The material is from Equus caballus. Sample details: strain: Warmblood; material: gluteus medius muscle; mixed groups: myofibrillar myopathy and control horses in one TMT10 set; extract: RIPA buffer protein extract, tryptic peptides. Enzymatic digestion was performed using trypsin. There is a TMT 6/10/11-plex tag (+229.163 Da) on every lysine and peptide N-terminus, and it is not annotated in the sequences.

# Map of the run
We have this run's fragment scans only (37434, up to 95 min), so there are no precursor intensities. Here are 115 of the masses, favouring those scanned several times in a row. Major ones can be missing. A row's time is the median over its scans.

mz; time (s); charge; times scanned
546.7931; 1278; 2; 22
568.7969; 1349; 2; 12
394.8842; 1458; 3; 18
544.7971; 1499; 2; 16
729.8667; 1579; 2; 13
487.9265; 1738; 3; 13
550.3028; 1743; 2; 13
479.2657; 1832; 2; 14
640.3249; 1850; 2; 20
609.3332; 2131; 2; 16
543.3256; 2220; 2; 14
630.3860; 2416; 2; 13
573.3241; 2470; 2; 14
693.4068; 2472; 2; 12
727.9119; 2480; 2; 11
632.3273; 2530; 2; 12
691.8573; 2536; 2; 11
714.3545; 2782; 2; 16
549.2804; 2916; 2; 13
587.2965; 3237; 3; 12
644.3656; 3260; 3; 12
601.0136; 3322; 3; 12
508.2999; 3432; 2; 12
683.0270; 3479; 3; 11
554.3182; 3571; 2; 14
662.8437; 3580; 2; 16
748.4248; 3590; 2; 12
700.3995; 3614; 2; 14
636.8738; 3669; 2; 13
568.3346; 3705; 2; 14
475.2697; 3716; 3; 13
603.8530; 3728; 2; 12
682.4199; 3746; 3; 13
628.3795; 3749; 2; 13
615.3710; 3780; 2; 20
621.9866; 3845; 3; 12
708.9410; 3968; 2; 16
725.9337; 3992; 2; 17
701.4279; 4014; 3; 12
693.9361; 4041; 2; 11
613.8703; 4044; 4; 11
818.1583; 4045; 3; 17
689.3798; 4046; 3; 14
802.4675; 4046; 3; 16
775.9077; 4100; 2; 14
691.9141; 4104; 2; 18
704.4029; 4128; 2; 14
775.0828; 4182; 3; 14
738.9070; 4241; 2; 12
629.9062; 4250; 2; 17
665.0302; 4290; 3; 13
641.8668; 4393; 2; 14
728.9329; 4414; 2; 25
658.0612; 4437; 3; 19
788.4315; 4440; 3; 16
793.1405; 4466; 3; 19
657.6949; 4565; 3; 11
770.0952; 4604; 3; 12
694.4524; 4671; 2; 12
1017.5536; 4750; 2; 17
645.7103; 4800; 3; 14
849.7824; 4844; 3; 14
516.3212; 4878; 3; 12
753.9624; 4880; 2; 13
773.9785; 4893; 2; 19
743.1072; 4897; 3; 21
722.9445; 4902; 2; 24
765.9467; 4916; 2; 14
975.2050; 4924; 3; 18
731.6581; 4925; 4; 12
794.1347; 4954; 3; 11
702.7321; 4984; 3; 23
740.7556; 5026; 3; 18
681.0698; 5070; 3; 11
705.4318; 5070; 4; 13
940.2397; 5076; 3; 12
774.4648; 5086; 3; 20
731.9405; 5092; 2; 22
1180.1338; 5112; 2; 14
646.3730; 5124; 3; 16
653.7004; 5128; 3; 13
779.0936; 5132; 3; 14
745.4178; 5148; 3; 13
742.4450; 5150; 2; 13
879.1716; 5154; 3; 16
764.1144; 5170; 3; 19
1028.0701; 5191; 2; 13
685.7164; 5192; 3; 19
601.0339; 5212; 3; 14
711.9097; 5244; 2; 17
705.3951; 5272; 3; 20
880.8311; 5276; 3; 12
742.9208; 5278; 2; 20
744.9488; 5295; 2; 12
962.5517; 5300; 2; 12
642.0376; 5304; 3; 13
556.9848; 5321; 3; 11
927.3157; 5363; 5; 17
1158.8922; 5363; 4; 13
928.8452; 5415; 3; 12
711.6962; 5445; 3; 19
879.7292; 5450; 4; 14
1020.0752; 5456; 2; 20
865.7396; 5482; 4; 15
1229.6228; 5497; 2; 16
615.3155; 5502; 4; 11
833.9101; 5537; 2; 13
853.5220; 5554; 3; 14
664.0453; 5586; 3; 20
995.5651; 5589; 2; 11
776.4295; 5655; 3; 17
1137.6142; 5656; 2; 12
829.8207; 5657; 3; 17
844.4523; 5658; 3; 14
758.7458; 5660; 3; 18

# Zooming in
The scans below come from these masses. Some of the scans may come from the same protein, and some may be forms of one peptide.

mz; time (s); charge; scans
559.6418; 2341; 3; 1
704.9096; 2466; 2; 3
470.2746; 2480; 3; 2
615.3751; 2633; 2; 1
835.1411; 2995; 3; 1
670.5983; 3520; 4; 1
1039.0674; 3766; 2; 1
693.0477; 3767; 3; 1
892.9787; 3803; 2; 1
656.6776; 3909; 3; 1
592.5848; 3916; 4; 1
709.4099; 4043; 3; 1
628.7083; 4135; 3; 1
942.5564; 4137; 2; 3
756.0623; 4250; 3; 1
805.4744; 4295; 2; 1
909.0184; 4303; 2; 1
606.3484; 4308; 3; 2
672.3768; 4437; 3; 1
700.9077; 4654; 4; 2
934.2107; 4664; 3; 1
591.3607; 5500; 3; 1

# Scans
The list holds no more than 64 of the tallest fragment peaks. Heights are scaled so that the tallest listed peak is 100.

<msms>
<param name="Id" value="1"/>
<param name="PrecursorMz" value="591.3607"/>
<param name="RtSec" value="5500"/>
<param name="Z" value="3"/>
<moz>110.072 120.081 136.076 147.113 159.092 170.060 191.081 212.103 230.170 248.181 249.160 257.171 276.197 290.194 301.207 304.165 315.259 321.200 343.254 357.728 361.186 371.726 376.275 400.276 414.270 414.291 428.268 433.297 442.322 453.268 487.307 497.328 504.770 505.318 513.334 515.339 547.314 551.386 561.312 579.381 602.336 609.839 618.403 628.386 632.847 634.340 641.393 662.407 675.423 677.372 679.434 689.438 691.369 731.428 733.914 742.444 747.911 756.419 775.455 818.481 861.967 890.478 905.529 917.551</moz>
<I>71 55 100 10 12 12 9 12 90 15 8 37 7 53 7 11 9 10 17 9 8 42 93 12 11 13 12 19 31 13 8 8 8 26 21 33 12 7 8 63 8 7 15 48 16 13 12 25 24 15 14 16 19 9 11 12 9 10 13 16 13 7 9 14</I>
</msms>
Peak annotations: 376.275 -> y1 | 505.318 -> y2 | 618.403 -> y3 | 689.438 -> y4 | 818.481 -> y5 | 917.551 -> y6 | 343.254 -> b1 | 442.322 -> b2 | 579.381 -> b3 | 290.194 -> b3^2 | 742.444 -> b4 | 371.726 -> b4^2 | 428.268 -> b5^2 | 487.307 -> y2-18 | 315.259 -> a1 | 551.386 -> a3 | 110.072 -> imm. H | 136.076 -> imm. Y | 230.170 -> cleaved tag
Best candidate: IVHYIVEALEK
ID confidence: 99%
Also possible: none close
Protein: Titin (TTN, A0A5F5PKC5)

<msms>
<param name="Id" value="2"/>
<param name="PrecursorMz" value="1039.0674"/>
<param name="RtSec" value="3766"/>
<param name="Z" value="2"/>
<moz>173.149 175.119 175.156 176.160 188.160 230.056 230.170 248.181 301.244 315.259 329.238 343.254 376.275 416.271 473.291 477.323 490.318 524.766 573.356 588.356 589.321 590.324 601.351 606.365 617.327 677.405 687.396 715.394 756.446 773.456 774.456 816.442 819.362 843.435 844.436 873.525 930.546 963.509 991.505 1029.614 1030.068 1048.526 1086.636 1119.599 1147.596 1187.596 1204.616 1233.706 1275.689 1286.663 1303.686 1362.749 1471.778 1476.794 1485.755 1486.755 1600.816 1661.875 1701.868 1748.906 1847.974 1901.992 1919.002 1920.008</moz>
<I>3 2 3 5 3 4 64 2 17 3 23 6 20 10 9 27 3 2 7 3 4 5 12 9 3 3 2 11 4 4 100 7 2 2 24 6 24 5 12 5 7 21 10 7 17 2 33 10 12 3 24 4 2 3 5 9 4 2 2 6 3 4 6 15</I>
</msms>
Peak annotations: 376.275 -> y1 | 477.323 -> y2 | 606.365 -> y3 | 677.405 -> y4 | 774.456 -> y5 | 873.525 -> y6 | 930.546 -> y7 | 1029.614 -> y8 | 1086.636 -> y9 | 1233.706 -> y10 | 1362.749 -> y11 | 1476.794 -> y12 | 1661.875 -> y14 | 1748.906 -> y15 | 329.238 -> b1 | 416.271 -> b2 | 473.291 -> b3 | 601.351 -> b4 | 715.394 -> b5 | 844.436 -> b6 | 991.505 -> b7 | 1048.526 -> b8 | 1147.596 -> b9 | 1204.616 -> b10 | 1303.686 -> b11 | 1471.778 -> b13 | 1600.816 -> b14 | 1701.868 -> b15 | 588.356 -> y3-18 | 756.446 -> y5-18 | 1187.596 -> b10-17 | 1286.663 -> b11-17 | 301.244 -> a1 | 573.356 -> a4 | 687.396 -> a5 | 816.442 -> a6 | 963.509 -> a7 | 1119.599 -> a9 | 1275.689 -> a11 | 1030.068 -> prec-18^2 | 230.170 -> cleaved tag
Best candidate: VSGQNEFGVGVPAETK
ID confidence: 99%
Also possible: none close
Protein: Titin (TTN, A0A5F5PKC5)

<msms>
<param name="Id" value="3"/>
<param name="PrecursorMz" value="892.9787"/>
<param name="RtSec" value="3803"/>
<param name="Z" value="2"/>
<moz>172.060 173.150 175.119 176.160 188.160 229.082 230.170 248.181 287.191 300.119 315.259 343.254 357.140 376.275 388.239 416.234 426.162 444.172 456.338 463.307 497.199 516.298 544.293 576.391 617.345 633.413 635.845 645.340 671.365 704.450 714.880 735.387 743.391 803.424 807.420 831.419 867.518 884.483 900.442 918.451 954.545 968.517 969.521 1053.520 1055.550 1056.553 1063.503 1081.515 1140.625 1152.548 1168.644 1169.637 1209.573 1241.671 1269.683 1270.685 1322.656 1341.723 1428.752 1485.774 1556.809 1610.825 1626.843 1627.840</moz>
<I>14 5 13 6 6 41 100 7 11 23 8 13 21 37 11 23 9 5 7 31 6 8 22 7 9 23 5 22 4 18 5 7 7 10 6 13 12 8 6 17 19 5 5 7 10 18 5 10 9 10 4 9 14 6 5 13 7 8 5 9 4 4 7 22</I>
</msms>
Peak annotations: 376.275 -> y1 | 463.307 -> y2 | 576.391 -> y3 | 633.413 -> y4 | 704.450 -> y5 | 867.518 -> y6 | 954.545 -> y7 | 1140.625 -> y8 | 1241.671 -> y9 | 287.191 -> b1 | 416.234 -> b2 | 544.293 -> b3 | 645.340 -> b4 | 831.419 -> b5 | 918.451 -> b6 | 1081.515 -> b7 | 1152.548 -> b8 | 1209.573 -> b9 | 1322.656 -> b10 | 900.442 -> b6-18 | 1063.503 -> b7-18 | 388.239 -> a2 | 516.298 -> a3 | 617.345 -> a4 | 803.424 -> a5 | 1053.520 -> a7 | 230.170 -> cleaved tag
Best candidate: GEQTWSYAGISK
ID confidence: 99%
Also possible: none close
Protein: Titin (TTN, A0A5F5PKC5)

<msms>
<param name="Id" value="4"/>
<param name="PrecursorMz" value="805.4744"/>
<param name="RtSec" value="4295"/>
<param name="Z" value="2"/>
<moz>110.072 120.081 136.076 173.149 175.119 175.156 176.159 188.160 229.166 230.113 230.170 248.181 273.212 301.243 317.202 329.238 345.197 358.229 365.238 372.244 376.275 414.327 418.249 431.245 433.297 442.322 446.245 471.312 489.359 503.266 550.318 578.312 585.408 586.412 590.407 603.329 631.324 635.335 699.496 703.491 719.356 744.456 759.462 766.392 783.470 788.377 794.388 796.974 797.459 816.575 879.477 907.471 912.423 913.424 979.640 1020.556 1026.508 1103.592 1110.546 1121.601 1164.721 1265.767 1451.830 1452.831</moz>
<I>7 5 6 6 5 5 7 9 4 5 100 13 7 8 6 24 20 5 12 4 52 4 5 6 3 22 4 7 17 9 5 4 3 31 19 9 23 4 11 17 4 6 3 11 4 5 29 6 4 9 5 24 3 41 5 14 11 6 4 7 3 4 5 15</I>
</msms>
Peak annotations: 376.275 -> y1 | 489.359 -> y2 | 590.407 -> y3 | 703.491 -> y4 | 816.575 -> y5 | 979.640 -> y6 | 1164.721 -> y8 | 1265.767 -> y9 | 345.197 -> b1 | 446.245 -> b2 | 503.266 -> b3 | 631.324 -> b4 | 794.388 -> b5 | 907.471 -> b6 | 1020.556 -> b7 | 1121.601 -> b8 | 1103.592 -> b8-18 | 317.202 -> a1 | 418.249 -> a2 | 603.329 -> a4 | 766.392 -> a5 | 879.477 -> a6 | 796.974 -> prec-17^2 | 136.076 -> imm. Y | 230.170 -> cleaved tag
Best candidate: DTGQYILTLK
ID confidence: 99%
Also possible: none close
Protein: Titin (TTN, A0A5F5PKC5)

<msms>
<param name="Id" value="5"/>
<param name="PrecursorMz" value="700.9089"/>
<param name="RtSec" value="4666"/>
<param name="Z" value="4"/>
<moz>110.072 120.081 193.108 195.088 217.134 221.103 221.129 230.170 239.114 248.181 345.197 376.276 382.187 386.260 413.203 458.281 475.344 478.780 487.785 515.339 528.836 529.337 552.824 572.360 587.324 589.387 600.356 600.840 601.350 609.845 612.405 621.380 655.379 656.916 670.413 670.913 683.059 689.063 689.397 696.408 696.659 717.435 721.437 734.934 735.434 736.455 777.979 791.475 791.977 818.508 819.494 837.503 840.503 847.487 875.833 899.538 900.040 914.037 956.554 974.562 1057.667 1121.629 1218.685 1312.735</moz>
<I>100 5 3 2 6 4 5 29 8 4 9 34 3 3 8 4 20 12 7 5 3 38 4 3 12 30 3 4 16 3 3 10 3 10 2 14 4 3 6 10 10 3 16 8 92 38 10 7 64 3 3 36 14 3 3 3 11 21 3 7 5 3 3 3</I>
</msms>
Peak annotations: 376.276 -> y1 | 475.344 -> y2 | 589.387 -> y3 | 736.455 -> y4 | 837.503 -> y5 | 974.562 -> y6 | 487.785 -> y6^2 | 1121.629 -> y7 | 1218.685 -> y8 | 609.845 -> y8^2 | 345.197 -> b1 | 458.281 -> b2 | 587.324 -> b3 | 1057.667 -> b5 | 529.337 -> b5^2 | 621.380 -> b7^2 | 670.913 -> b8^2 | 735.434 -> b9^2 | 791.977 -> b10^2 | 840.503 -> b11^2 | 914.037 -> b12^2 | 655.379 -> b13^3 | 689.063 -> b14^3 | 572.360 -> y3-17 | 956.554 -> y6-18 | 478.780 -> y6-18^2 | 600.840 -> y8-18^2 | 696.408 -> prec-18^4 | 696.659 -> prec-17^4 | 221.103 -> internal HT-18 | 239.114 -> internal HT | 382.187 -> internal PFH | 413.203 -> internal PSVE | 110.072 -> imm. H | 120.081 -> imm. F | 230.170 -> cleaved tag | 689.397 -> b14^3 M+1
Best candidate: DIEIKPSVELPFHTFNVK
ID confidence: 99%
Also possible: none close
Protein: Titin (TTN, A0A5F5PKC5)

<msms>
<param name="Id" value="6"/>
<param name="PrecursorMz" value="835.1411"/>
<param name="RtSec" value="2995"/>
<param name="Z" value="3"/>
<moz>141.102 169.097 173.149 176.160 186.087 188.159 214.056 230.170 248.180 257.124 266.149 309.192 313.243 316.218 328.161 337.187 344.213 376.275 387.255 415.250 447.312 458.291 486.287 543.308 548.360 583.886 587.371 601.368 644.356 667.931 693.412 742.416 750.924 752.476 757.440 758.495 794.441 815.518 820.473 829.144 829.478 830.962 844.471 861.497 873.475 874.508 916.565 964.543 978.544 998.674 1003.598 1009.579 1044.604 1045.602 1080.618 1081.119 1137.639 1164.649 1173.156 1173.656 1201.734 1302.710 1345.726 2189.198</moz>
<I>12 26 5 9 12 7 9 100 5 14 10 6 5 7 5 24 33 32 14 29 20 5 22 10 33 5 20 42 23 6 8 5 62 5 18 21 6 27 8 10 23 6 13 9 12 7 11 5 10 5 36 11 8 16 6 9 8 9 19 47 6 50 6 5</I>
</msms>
Peak annotations: 376.275 -> y1 | 447.312 -> y2 | 548.360 -> y3 | 758.495 -> y5 | 815.518 -> y6 | 916.565 -> y7 | 1003.598 -> y8 | 1302.710 -> y11 | 1009.579 -> y16^2 | 1080.618 -> y18^2 | 344.213 -> b1 | 415.250 -> b2 | 486.287 -> b3 | 543.308 -> b4 | 644.356 -> b5 | 757.440 -> b6 | 844.471 -> b7 | 1201.734 -> b8 | 601.368 -> b8^2 | 693.412 -> b10^2 | 750.924 -> b11^2 | 794.441 -> b12^2 | 873.475 -> b14^2 | 978.544 -> b16^2 | 742.416 -> b11-17^2 | 316.218 -> a1 | 387.255 -> a2 | 458.291 -> a3 | 829.144 -> prec-18^3 | 829.478 -> prec-17^3 | 230.170 -> cleaved tag | 1081.119 -> y18^2 M+1
Best candidate: NAAGTISKPSDSTGPITAK
ID confidence: 99%
Also possible: none close
Protein: Titin (TTN, A0A5F5PKC5)

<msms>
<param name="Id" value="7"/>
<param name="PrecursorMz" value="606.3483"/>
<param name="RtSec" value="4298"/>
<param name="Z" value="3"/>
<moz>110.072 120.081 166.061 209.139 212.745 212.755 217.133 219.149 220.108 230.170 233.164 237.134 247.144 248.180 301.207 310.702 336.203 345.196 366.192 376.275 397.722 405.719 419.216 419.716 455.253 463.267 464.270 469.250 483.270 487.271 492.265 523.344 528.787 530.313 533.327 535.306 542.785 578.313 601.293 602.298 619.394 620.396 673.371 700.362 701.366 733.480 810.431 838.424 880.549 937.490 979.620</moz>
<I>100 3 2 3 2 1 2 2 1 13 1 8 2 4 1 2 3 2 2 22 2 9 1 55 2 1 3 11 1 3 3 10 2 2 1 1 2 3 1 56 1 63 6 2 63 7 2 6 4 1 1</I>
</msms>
Peak annotations: 376.275 -> y1 | 523.344 -> y2 | 620.396 -> y3 | 310.702 -> y3^2 | 733.480 -> y4 | 880.549 -> y5 | 979.620 -> y6 | 301.207 -> b1 | 487.271 -> b3 | 602.298 -> b4 | 701.366 -> b5 | 838.424 -> b6 | 419.716 -> b6^2 | 937.490 -> b7 | 469.250 -> b7^2 | 542.785 -> b8^2 | 673.371 -> a5 | 810.431 -> a6 | 209.139 -> internal VH-28 | 219.149 -> internal VF-28 | 237.134 -> internal VH | 247.144 -> internal VF | 336.203 -> internal VHV | 483.270 -> internal VHVF | 110.072 -> imm. H | 120.081 -> imm. F | 230.170 -> cleaved tag
Best candidate: AGEDVHVFIPFK
ID confidence: 99%
Also possible: none close
Protein: Titin (TTN, A0A5F5PKC5)

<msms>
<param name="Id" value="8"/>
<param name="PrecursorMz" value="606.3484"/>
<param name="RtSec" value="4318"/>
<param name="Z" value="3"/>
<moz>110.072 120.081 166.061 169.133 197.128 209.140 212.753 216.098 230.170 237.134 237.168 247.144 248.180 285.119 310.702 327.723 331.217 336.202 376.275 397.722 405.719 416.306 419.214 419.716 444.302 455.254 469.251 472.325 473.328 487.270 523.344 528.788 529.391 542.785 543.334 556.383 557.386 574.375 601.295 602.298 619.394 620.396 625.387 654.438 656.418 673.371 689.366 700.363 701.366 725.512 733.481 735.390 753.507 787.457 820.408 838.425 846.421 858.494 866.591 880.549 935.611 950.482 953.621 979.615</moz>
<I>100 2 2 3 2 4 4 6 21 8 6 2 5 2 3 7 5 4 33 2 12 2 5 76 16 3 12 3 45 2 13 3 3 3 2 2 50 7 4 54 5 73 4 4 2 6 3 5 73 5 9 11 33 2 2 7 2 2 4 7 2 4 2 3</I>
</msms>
Same precursor as scan 7 and at about the same time. Recurring here: scan 7's b8^2, y1, y2, y3, y3^2, y4, y5 and y6.
Peak annotations: 376.275 -> y1 | 523.344 -> y2 | 620.396 -> y3 | 310.702 -> y3^2 | 733.481 -> y4 | 880.549 -> y5 | 979.615 -> y6 | 487.270 -> b3 | 602.298 -> b4 | 701.366 -> b5 | 838.425 -> b6 | 419.716 -> b6^2 | 469.251 -> b7^2 | 542.785 -> b8^2 | 820.408 -> b6-18 | 673.371 -> a5 | 209.140 -> internal VH-28 | 237.134 -> internal VH | 247.144 -> internal VF | 336.202 -> internal VHV | 110.072 -> imm. H | 120.081 -> imm. F | 230.170 -> cleaved tag
Best candidate: AGEDVHVFIPFK
ID confidence: 99%
Also possible: none close
Protein: Titin (TTN, A0A5F5PKC5)

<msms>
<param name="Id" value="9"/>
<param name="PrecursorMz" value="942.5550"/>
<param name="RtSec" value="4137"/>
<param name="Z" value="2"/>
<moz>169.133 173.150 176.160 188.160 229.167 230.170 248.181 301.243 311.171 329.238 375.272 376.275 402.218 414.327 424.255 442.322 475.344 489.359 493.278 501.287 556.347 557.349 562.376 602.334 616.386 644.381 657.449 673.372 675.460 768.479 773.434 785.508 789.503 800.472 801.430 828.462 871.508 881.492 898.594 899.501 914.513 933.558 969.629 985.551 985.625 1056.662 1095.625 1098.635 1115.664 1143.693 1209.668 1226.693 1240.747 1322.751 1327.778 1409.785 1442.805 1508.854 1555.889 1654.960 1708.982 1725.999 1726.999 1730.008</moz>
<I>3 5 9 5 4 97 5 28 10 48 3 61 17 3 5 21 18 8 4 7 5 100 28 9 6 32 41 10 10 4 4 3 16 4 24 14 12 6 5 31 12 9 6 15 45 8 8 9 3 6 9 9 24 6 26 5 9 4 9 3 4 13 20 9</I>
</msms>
Peak annotations: 376.275 -> y1 | 475.344 -> y2 | 562.376 -> y3 | 675.460 -> y4 | 789.503 -> y5 | 985.625 -> y7 | 1056.662 -> y8 | 1143.693 -> y9 | 1240.747 -> y10 | 1327.778 -> y11 | 1442.805 -> y12 | 1555.889 -> y13 | 329.238 -> b1 | 442.322 -> b2 | 557.349 -> b3 | 644.381 -> b4 | 828.462 -> b6 | 899.501 -> b7 | 1095.625 -> b9 | 1209.668 -> b10 | 1322.751 -> b11 | 1409.785 -> b12 | 1508.854 -> b13 | 657.449 -> y4-18 | 881.492 -> b7-18 | 301.243 -> a1 | 414.327 -> a2 | 616.386 -> a4 | 800.472 -> a6 | 871.508 -> a7 | 933.558 -> prec-18^2 | 311.171 -> internal PVN | 424.255 -> internal PVNL | 230.170 -> cleaved tag
Best candidate: VLDSPSAPVNLSVK
ID confidence: 99%
Also possible: none close
Protein: Titin (TTN, A0A5F5PKC5)
Probable second peptide in the scan: GDVTAQIALQPALK [z=2] - 402.218 -> b2 | 489.359 -> y2 | 501.287 -> b3 | 602.334 -> b4 | 673.372 -> b5 | 785.508 -> y5 | 801.430 -> b6 | 898.594 -> y6 | 914.513 -> b7 | 969.629 -> y7 | 985.551 -> b8 | 1098.635 -> b9 | 1226.693 -> b10

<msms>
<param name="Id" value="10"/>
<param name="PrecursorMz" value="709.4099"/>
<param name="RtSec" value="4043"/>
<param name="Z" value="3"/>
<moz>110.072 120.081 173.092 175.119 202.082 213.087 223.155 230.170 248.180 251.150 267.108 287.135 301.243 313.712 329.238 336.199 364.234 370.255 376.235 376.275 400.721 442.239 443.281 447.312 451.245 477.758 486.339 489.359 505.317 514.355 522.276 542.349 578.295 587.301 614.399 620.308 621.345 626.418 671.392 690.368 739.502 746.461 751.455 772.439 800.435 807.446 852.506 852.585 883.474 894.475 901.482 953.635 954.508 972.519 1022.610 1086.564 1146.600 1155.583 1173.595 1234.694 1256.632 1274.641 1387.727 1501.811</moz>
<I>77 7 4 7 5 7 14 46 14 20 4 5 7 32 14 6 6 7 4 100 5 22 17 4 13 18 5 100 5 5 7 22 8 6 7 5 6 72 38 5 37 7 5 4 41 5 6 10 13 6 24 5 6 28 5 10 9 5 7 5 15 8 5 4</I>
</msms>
Peak annotations: 376.275 -> y1 | 489.359 -> y2 | 626.418 -> y3 | 313.712 -> y3^2 | 739.502 -> y4 | 370.255 -> y4^2 | 852.585 -> y5 | 953.635 -> y6 | 329.238 -> b1 | 443.281 -> b2 | 542.349 -> b3 | 671.392 -> b4 | 800.435 -> b5 | 901.482 -> b6 | 972.519 -> b7 | 1086.564 -> b8 | 1173.595 -> b9 | 1274.641 -> b10 | 1387.727 -> b11 | 883.474 -> b6-18 | 954.508 -> b7-18 | 1155.583 -> b9-18 | 1256.632 -> b10-18 | 301.243 -> a1 | 514.355 -> a3 | 772.439 -> a5 | 173.092 -> internal TA | 202.082 -> internal NS | 223.155 -> internal LH-28 | 251.150 -> internal LH | 287.135 -> internal TAN | 364.234 -> internal ILH | 110.072 -> imm. H | 230.170 -> cleaved tag
Best candidate: VNVEETANSTILHIK
ID confidence: 99%
Also possible: none close
Protein: Titin (TTN, A0A5F5PKC5)
Probable second peptide in the scan: YEVSVSPDGLTHQLVVR [z=3] - 175.119 -> y1 | 486.339 -> y4 | 522.276 -> b2 | 614.399 -> y5 | 621.345 -> b3 | 751.455 -> y6 | 807.446 -> b5 | 852.506 -> y7 | 894.475 -> b6 | 1022.610 -> y9 | 1234.694 -> y11

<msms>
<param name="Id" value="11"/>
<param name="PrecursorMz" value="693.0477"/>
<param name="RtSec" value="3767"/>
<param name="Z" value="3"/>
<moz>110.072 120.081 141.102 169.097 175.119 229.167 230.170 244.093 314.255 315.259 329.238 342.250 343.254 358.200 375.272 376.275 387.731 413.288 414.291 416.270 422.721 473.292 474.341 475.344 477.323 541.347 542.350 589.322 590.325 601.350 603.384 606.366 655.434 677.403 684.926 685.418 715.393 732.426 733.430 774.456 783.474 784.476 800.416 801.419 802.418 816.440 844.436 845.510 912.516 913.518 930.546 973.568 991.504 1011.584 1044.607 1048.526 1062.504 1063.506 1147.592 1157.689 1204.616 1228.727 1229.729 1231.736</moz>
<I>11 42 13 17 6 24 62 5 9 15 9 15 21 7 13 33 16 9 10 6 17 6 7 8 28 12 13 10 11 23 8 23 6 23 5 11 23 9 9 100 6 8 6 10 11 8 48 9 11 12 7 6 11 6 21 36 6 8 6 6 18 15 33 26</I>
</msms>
Same neutral mass as scan 2, in a different charge state and at about the same time. The peaks in common include scan 2's b9, b10, y1, y2, y3, y4, y5 and y7.
Peak annotations: 376.275 -> y1 | 477.323 -> y2 | 606.366 -> y3 | 677.403 -> y4 | 774.456 -> y5 | 387.731 -> y5^2 | 930.546 -> y7 | 329.238 -> b1 | 416.270 -> b2 | 473.292 -> b3 | 601.350 -> b4 | 715.393 -> b5 | 844.436 -> b6 | 991.504 -> b7 | 1048.526 -> b8 | 1147.592 -> b9 | 1204.616 -> b10 | 913.518 -> y7-17 | 816.440 -> a6 | 141.102 -> internal PA-28 | 169.097 -> internal PA | 244.093 -> internal NE | 120.081 -> imm. F | 230.170 -> cleaved tag
Best candidate: VSGQNEFGVGVPAETK
ID confidence: 99%
Also possible: none close
Protein: Titin (TTN, A0A5F5PKC5)

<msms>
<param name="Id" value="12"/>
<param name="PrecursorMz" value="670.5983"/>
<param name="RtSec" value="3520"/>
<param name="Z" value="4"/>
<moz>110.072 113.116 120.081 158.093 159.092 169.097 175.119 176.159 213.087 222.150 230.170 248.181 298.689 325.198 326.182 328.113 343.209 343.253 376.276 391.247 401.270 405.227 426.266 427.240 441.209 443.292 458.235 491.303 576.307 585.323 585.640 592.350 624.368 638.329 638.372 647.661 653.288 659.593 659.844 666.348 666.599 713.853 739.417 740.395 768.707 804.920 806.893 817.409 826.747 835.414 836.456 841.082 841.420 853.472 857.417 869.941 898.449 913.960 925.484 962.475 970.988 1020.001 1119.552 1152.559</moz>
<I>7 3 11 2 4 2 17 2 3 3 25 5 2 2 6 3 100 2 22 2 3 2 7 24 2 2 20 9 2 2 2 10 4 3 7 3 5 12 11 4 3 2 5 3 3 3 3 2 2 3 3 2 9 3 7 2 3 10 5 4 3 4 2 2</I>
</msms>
Peak annotations: 376.276 -> y1 | 491.303 -> y2 | 592.350 -> y3 | 739.417 -> y4 | 925.484 -> y6 | 713.853 -> y10^2 | 806.893 -> y11^2 | 857.417 -> y12^2 | 913.960 -> y13^2 | 1020.001 -> y15^2 | 443.292 -> b2 | 222.150 -> b2^2 | 853.472 -> b6 | 427.240 -> b6^2 | 585.640 -> b13^3 | 970.988 -> b15^2 | 647.661 -> b15^3 | 1152.559 -> b18^2 | 768.707 -> b18^3 | 426.266 -> b2-17 | 624.368 -> b4-17 | 740.395 -> b11-17^2 | 804.920 -> b12-17^2 | 962.475 -> b15-17^2 | 666.348 -> prec-17^4 | 120.081 -> imm. F | 159.092 -> imm. W | 230.170 -> cleaved tag | 666.599 -> prec-17^4 M+1
Best candidate: GRPTPDITWSREEGEFTDK
ID confidence: 99%
Also possible: none close
Protein: Titin (TTN, A0A5F5PKC5)

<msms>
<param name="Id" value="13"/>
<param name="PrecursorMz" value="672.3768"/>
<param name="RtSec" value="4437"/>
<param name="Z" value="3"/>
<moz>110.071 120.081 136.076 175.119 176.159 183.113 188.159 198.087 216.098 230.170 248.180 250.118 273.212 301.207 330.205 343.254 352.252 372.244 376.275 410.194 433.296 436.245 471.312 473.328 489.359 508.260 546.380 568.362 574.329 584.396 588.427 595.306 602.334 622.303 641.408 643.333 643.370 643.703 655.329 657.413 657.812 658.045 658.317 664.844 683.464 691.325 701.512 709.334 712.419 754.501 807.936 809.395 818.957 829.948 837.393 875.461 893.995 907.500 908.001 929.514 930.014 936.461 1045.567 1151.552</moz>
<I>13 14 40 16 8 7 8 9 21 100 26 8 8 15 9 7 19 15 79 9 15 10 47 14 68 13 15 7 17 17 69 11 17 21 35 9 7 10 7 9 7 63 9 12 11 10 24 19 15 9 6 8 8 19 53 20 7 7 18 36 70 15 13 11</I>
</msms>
Peak annotations: 376.275 -> y1 | 489.359 -> y2 | 588.427 -> y3 | 701.512 -> y4 | 508.260 -> b2 | 622.303 -> b4 | 709.334 -> b5 | 837.393 -> b6 | 936.461 -> b7 | 1151.552 -> b9 | 691.325 -> b5-18 | 809.395 -> a6 | 136.076 -> imm. Y | 230.170 -> cleaved tag
Best candidate: YDGGSQVTNYIVLK
ID confidence: 99%
Also possible: none close
Protein: Titin (TTN, A0A5F5PKC5)

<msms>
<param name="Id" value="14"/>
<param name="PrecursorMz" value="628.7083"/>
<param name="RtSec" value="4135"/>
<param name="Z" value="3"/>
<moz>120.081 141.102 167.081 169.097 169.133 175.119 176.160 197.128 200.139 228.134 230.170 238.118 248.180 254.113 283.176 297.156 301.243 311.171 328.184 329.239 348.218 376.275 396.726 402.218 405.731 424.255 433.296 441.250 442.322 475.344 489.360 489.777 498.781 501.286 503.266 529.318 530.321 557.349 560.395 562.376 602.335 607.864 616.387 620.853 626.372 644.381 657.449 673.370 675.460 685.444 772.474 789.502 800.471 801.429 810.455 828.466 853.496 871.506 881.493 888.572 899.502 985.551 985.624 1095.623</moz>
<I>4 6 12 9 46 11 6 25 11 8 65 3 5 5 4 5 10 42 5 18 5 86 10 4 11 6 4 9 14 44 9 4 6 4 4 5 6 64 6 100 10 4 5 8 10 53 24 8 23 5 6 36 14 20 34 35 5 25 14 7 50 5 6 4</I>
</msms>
Same neutral mass as scan 9, in a different charge state and at about the same time. Shared peaks include that scan's b7, b9, y1, y2, y3, y4, y5 and y7.
Peak annotations: 376.275 -> y1 | 475.344 -> y2 | 562.376 -> y3 | 675.460 -> y4 | 789.502 -> y5 | 888.572 -> y6 | 985.624 -> y7 | 329.239 -> b1 | 442.322 -> b2 | 557.349 -> b3 | 644.381 -> b4 | 828.466 -> b6 | 899.502 -> b7 | 1095.623 -> b9 | 657.449 -> y4-18 | 772.474 -> y5-17 | 626.372 -> b4-18 | 810.455 -> b6-18 | 881.493 -> b7-18 | 301.243 -> a1 | 616.387 -> a4 | 800.471 -> a6 | 871.506 -> a7 | 141.102 -> internal AP-28 | 169.097 -> internal AP | 169.133 -> internal PV-28 | 197.128 -> internal PV | 200.139 -> internal NL-28 | 228.134 -> internal NL | 311.171 -> internal PVN | 424.255 -> internal PVNL | 230.170 -> cleaved tag
Best candidate: VLDSPSAPVNLSVK
ID confidence: 99%
Also possible: none close
Protein: Titin (TTN, A0A5F5PKC5)
Probable second peptide in the scan: GDVTAQIALQPALK [z=3] - 402.218 -> b2 | 489.360 -> y2 | 501.286 -> b3 | 560.395 -> y3 | 602.335 -> b4 | 673.370 -> b5 | 801.429 -> b6 | 985.551 -> b8

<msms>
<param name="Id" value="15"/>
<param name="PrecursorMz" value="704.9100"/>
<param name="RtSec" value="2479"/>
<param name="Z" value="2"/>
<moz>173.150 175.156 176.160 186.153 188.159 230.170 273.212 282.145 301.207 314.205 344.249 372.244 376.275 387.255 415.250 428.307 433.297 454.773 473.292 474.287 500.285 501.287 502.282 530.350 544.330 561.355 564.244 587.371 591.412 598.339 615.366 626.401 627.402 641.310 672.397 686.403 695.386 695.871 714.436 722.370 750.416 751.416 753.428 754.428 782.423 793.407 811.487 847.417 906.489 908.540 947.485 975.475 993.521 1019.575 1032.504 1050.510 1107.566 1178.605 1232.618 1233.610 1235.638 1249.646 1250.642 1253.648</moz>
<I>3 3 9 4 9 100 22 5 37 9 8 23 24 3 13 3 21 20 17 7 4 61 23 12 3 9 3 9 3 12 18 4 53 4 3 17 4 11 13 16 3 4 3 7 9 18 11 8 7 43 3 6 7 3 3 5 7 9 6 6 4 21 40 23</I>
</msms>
Peak annotations: 376.275 -> y1 | 433.297 -> y2 | 530.350 -> y3 | 627.402 -> y4 | 714.436 -> y5 | 811.487 -> y6 | 908.540 -> y7 | 454.773 -> y7^2 | 301.207 -> b1 | 372.244 -> b2 | 501.287 -> b3 | 598.339 -> b4 | 695.386 -> b5 | 782.423 -> b6 | 1019.575 -> y8-18 | 273.212 -> a1 | 344.249 -> a2 | 473.292 -> a3 | 754.428 -> a6 | 282.145 -> internal PPS | 230.170 -> cleaved tag | 474.287 -> a3 M+1 | 502.282 -> b3 M+1
Best candidate: AAEPPSPPGK
ID confidence: 99%
Also possible: none close
Protein: Titin (TTN, A0A5F5PKC5)

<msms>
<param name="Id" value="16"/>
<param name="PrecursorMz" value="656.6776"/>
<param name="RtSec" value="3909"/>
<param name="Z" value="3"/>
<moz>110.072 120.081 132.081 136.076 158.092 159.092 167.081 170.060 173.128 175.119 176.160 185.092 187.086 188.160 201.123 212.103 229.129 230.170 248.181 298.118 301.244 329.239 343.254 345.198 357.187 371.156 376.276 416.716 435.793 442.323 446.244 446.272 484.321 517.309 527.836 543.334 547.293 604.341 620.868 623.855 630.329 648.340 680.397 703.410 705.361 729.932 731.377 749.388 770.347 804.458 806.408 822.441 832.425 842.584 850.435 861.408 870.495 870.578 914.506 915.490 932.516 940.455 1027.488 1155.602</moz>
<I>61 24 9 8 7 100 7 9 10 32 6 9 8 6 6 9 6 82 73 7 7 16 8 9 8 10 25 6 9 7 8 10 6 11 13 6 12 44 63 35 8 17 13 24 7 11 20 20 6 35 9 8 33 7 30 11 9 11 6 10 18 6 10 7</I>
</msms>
Peak annotations: 175.119 -> y1 | 446.272 -> y4 | 517.309 -> y5 | 604.341 -> y6 | 703.410 -> y7 | 804.458 -> y8 | 932.516 -> y9 | 345.198 -> b1 | 446.244 -> b2 | 547.293 -> b3 | 648.340 -> b4 | 749.388 -> b5 | 850.435 -> b6 | 158.092 -> y1-17 | 229.129 -> y2-17 | 914.506 -> y9-18 | 915.490 -> y9-17 | 630.329 -> b4-18 | 731.377 -> b5-18 | 832.425 -> b6-18 | 822.441 -> a6 | 173.128 -> internal TV-28 | 201.123 -> internal TV | 159.092 -> imm. W | 230.170 -> cleaved tag
Best candidate: DTTTTTWQTVSATVAR
ID confidence: 99%
Also possible: none close
Protein: Titin (TTN, A0A5F5PKC5)

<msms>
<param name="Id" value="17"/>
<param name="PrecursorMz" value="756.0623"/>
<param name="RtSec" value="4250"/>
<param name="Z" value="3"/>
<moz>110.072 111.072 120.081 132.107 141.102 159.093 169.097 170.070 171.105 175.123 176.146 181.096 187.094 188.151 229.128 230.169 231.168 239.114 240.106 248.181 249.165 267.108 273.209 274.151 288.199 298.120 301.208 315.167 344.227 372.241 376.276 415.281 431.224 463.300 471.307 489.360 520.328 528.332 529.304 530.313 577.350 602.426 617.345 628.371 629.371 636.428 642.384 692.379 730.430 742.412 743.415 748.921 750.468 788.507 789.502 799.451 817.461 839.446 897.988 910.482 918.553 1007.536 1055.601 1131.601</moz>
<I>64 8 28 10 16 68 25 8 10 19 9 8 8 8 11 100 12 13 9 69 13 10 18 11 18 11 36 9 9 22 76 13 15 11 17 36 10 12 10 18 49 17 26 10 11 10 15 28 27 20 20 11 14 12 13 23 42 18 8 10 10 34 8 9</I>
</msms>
Peak annotations: 376.276 -> y1 | 520.328 -> y3 | 577.350 -> y4 | 692.379 -> y5 | 839.446 -> y6 | 910.482 -> y7 | 1007.536 -> y8 | 530.313 -> b3 | 617.345 -> b4 | 730.430 -> b5 | 817.461 -> b6 | 1131.601 -> b8 | 799.451 -> b6-18 | 120.081 -> imm. F | 159.093 -> imm. W | 230.169 -> cleaved tag | 231.168 -> cleaved tag M+1
Best candidate: NSVSLSWQQPAFDGGSK
ID confidence: 99%
Also possible: none close
Protein: Titin (TTN, A0A5F5PKC5)
Probable second peptide in the scan: APMVNPTLGVHEADLLK [z=3] - 489.360 -> y2 | 529.304 -> b3 | 628.371 -> b4 | 742.412 -> b5 | 788.507 -> y5

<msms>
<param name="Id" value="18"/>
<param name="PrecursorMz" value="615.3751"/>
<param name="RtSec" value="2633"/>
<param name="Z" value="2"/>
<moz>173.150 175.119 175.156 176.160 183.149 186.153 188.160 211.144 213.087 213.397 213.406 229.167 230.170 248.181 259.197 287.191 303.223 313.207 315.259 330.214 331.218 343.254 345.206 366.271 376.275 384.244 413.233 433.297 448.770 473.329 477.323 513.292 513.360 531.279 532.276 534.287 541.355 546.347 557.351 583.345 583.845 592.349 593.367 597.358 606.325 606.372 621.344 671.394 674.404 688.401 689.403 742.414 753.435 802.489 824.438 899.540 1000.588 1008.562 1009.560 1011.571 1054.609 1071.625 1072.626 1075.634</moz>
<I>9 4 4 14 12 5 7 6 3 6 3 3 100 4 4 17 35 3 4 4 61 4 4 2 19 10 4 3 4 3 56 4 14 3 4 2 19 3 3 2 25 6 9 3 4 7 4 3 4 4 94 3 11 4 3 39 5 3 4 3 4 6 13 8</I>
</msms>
Peak annotations: 376.275 -> y1 | 477.323 -> y2 | 592.349 -> y3 | 689.403 -> y4 | 345.206 -> y4^2 | 802.489 -> y5 | 899.540 -> y6 | 331.218 -> b1 | 541.355 -> b3 | 753.435 -> b5 | 671.394 -> y4-18 | 303.223 -> a1 | 513.360 -> a3 | 606.372 -> prec-18^2 | 183.149 -> internal PI-28 | 211.144 -> internal PI | 213.087 -> internal PD | 230.170 -> cleaved tag
Best candidate: TPIPDTK
ID confidence: 99%
Also possible: none close
Protein: Titin (TTN, A0A5F5PKC5)

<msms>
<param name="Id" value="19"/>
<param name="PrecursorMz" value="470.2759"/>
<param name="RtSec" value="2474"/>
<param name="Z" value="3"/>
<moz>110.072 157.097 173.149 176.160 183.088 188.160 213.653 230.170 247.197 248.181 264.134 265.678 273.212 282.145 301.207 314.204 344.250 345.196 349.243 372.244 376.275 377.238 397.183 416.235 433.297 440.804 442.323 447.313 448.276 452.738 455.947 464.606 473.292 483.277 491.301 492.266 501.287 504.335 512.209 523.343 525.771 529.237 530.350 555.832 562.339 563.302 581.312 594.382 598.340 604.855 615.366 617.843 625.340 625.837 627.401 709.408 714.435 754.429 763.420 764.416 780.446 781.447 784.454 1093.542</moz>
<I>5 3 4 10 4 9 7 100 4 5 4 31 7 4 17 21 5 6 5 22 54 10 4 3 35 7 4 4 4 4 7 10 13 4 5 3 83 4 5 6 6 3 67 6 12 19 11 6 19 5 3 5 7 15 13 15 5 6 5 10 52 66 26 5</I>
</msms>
The same neutral mass as scan 15, in a different charge state and at about the same time. The peaks in common include that scan's b2, b3, b4, y1, y2, y3, y4 and y5.
Peak annotations: 376.275 -> y1 | 433.297 -> y2 | 530.350 -> y3 | 265.678 -> y3^2 | 627.401 -> y4 | 314.204 -> y4^2 | 714.435 -> y5 | 301.207 -> b1 | 372.244 -> b2 | 501.287 -> b3 | 598.340 -> b4 | 483.277 -> b3-18 | 764.416 -> b6-18 | 273.212 -> a1 | 344.250 -> a2 | 473.292 -> a3 | 464.606 -> prec-17^3 | 264.134 -> internal PPS-18 | 282.145 -> internal PPS | 230.170 -> cleaved tag
Best candidate: AAEPPSPPGK
ID confidence: 99%
Also possible: none close
Protein: Titin (TTN, A0A5F5PKC5)

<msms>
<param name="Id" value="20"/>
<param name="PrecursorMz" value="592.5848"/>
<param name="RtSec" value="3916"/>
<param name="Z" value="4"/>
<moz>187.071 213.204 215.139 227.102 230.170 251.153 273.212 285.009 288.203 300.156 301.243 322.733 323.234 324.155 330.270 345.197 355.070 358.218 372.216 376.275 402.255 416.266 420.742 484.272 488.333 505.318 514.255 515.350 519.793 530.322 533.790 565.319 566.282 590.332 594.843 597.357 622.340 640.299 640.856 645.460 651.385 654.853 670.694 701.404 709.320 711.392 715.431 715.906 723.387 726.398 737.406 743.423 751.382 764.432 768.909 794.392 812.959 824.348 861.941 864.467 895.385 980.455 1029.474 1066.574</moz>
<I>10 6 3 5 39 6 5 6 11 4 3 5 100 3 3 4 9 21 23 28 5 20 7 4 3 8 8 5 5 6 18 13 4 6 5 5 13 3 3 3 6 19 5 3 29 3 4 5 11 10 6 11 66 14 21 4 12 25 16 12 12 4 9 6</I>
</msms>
Peak annotations: 376.275 -> y1 | 645.460 -> y3 | 323.234 -> y3^2 | 416.266 -> y5^2 | 530.322 -> y7^2 | 594.843 -> y8^2 | 651.385 -> y9^2 | 715.906 -> y10^2 | 764.432 -> y11^2 | 812.959 -> y12^2 | 345.197 -> b1 | 251.153 -> b2^2 | 743.423 -> b4 | 372.216 -> b4^2 | 420.742 -> b5^2 | 1066.574 -> b7 | 533.790 -> b7^2 | 590.332 -> b8^2 | 654.853 -> b9^2 | 711.392 -> b10^2 | 768.909 -> b11^2 | 861.941 -> b13^2 | 515.350 -> y2-17 | 484.272 -> b2-17 | 597.357 -> b3-17 | 726.398 -> b4-17 | 715.431 -> a4 | 187.071 -> internal DA | 227.102 -> internal EP | 300.156 -> internal LDA | 324.155 -> internal EPP | 566.282 -> internal PPEIE | 230.170 -> cleaved tag
Best candidate: DRLEPPEIELDADLRK
ID confidence: 99%
Also possible: none close
Protein: Titin (TTN, A0A5F5PKC5)

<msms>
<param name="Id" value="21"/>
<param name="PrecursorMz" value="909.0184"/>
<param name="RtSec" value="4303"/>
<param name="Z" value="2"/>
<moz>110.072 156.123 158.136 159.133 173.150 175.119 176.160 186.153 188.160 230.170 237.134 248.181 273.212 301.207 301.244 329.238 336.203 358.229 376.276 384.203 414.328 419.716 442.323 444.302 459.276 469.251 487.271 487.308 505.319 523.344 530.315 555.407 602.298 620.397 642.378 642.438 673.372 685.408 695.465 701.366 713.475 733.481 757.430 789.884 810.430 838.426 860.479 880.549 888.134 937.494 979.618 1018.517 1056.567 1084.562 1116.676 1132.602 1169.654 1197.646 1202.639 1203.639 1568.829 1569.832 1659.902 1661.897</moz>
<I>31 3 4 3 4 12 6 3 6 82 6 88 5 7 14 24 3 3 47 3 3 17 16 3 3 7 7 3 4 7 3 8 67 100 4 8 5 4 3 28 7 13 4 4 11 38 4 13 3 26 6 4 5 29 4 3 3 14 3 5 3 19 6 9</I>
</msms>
The same neutral mass as scan 7, at another charge and at about the same time. Recurring here: scan 7's b7, b7^2, y1, y2, y3, y4, y5 and y6.
Peak annotations: 376.276 -> y1 | 523.344 -> y2 | 620.397 -> y3 | 733.481 -> y4 | 880.549 -> y5 | 979.618 -> y6 | 1116.676 -> y7 | 301.207 -> b1 | 358.229 -> b2 | 487.271 -> b3 | 602.298 -> b4 | 701.366 -> b5 | 838.426 -> b6 | 419.716 -> b6^2 | 937.494 -> b7 | 469.251 -> b7^2 | 1084.562 -> b8 | 1197.646 -> b9 | 273.212 -> a1 | 459.276 -> a3 | 673.372 -> a5 | 810.430 -> a6 | 1056.567 -> a8 | 1169.654 -> a9 | 237.134 -> internal VH | 336.203 -> internal VHV | 384.203 -> internal HVF | 110.072 -> imm. H | 230.170 -> cleaved tag
Best candidate: AGEDVHVFIPFK
ID confidence: 99%
Also possible: none close
Protein: Titin (TTN, A0A5F5PKC5)

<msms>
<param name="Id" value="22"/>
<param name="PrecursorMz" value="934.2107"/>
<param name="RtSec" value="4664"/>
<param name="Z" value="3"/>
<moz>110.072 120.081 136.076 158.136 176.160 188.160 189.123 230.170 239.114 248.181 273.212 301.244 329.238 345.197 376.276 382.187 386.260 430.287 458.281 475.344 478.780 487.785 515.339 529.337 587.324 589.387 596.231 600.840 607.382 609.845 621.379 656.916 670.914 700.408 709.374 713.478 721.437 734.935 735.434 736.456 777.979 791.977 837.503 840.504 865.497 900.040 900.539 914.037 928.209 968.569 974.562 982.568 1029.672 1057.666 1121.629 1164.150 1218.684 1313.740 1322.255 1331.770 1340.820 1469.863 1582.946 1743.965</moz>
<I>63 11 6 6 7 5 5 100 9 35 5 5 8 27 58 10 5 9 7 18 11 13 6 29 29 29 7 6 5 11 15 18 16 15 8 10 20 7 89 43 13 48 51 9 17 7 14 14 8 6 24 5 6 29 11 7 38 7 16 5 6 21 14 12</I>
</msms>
The same neutral mass as scan 5, at another charge and at about the same time. Shared peaks include that scan's y3, y4, y5, y6, y6^2, y7, y8 and y8^2.
Peak annotations: 376.276 -> y1 | 475.344 -> y2 | 589.387 -> y3 | 736.456 -> y4 | 837.503 -> y5 | 974.562 -> y6 | 487.785 -> y6^2 | 1121.629 -> y7 | 1218.684 -> y8 | 609.845 -> y8^2 | 1331.770 -> y9 | 1743.965 -> y13 | 345.197 -> b1 | 458.281 -> b2 | 587.324 -> b3 | 700.408 -> b4 | 1057.666 -> b5 | 529.337 -> b5^2 | 621.379 -> b7^2 | 1340.820 -> b8 | 670.914 -> b8^2 | 1469.863 -> b9 | 735.434 -> b9^2 | 1582.946 -> b10 | 791.977 -> b10^2 | 840.504 -> b11^2 | 914.037 -> b12^2 | 982.568 -> b13^2 | 478.780 -> y6-18^2 | 600.840 -> y8-18^2 | 430.287 -> a2 | 1029.672 -> a5 | 928.209 -> prec-18^3 | 239.114 -> internal HT | 382.187 -> internal PFH | 713.478 -> internal IEIK | 110.072 -> imm. H | 120.081 -> imm. F | 230.170 -> cleaved tag
Best candidate: DIEIKPSVELPFHTFNVK
ID confidence: 99%
Also possible: none close
Protein: Titin (TTN, A0A5F5PKC5)

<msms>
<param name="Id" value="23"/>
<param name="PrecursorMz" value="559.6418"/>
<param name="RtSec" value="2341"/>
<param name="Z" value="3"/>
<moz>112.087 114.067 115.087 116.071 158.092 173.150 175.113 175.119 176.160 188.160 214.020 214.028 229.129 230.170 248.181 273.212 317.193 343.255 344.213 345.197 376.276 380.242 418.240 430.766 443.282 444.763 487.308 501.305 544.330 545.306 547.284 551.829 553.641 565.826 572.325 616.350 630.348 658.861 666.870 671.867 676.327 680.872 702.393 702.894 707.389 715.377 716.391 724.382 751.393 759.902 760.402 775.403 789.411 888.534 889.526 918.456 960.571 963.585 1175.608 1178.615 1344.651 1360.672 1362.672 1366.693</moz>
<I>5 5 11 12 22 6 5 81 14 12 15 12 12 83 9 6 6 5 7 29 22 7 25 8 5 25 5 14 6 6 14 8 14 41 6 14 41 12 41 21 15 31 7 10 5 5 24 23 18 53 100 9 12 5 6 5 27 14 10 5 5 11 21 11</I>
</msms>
Peak annotations: 175.119 -> y1 | 317.193 -> y3 | 418.240 -> y4 | 547.284 -> y5 | 676.327 -> y6 | 789.411 -> y7 | 918.456 -> y8 | 666.870 -> y10^2 | 345.197 -> b1 | 380.242 -> b3^2 | 444.763 -> b4^2 | 501.305 -> b5^2 | 565.826 -> b6^2 | 630.348 -> b7^2 | 680.872 -> b8^2 | 716.391 -> b9^2 | 158.092 -> y1-17 | 229.129 -> y2-17 | 671.867 -> b8-18^2 | 707.389 -> b9-18^2 | 553.641 -> prec-18^3 | 487.308 -> internal KE | 544.330 -> internal GKE | 112.087 -> imm. R-17 | 230.170 -> cleaved tag
Best candidate: DGKELEETAAR
ID confidence: 99%
Also possible: none close
Protein: Titin (TTN, A0A5F5PKC5)

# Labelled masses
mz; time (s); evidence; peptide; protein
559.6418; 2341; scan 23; DGKELEETAAR; TTN
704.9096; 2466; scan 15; AAEPPSPPGK; TTN
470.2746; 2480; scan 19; AAEPPSPPGK; TTN
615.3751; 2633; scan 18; TPIPDTK; TTN
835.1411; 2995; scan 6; NAAGTISKPSDSTGPITAK; TTN
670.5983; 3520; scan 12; GRPTPDITWSREEGEFTDK; TTN
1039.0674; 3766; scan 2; VSGQNEFGVGVPAETK; TTN
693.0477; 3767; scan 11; VSGQNEFGVGVPAETK; TTN
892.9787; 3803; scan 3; GEQTWSYAGISK; TTN
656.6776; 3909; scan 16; DTTTTTWQTVSATVAR; TTN
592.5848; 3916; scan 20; DRLEPPEIELDADLRK; TTN
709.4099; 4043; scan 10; VNVEETANSTILHIK; TTN
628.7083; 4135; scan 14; VLDSPSAPVNLSVK; TTN
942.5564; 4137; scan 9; VLDSPSAPVNLSVK; TTN
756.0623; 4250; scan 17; NSVSLSWQQPAFDGGSK; TTN
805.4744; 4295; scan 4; DTGQYILTLK; TTN
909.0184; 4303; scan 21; AGEDVHVFIPFK; TTN
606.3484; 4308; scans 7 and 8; AGEDVHVFIPFK; TTN
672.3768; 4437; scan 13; YDGGSQVTNYIVLK; TTN
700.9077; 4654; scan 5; DIEIKPSVELPFHTFNVK; TTN
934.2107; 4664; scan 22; DIEIKPSVELPFHTFNVK; TTN
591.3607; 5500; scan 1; IVHYIVEALEK; TTN

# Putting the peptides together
- Scans 1, 2, 3, 4, 5, 6, 7, 8, 9, 10, 11, 12, 13, 14, 15, 16, 17, 18, 19, 20, 21, 22 and 23: 17 peptides of Titin (TTN, A0A5F5PKC5). These scans cover residues 24489-24507, 24940-24958, 25099-25108, 25248-25262, 25336-25351, 25447-25453, 25634-25644, 25990-26005, 26085-26098, 26280-26297, 26746-26755, 27241-27256, 27296-27306, 27486-27499, 27672-27688, 28175-28186 and 28395-28406 of its 34359 residues.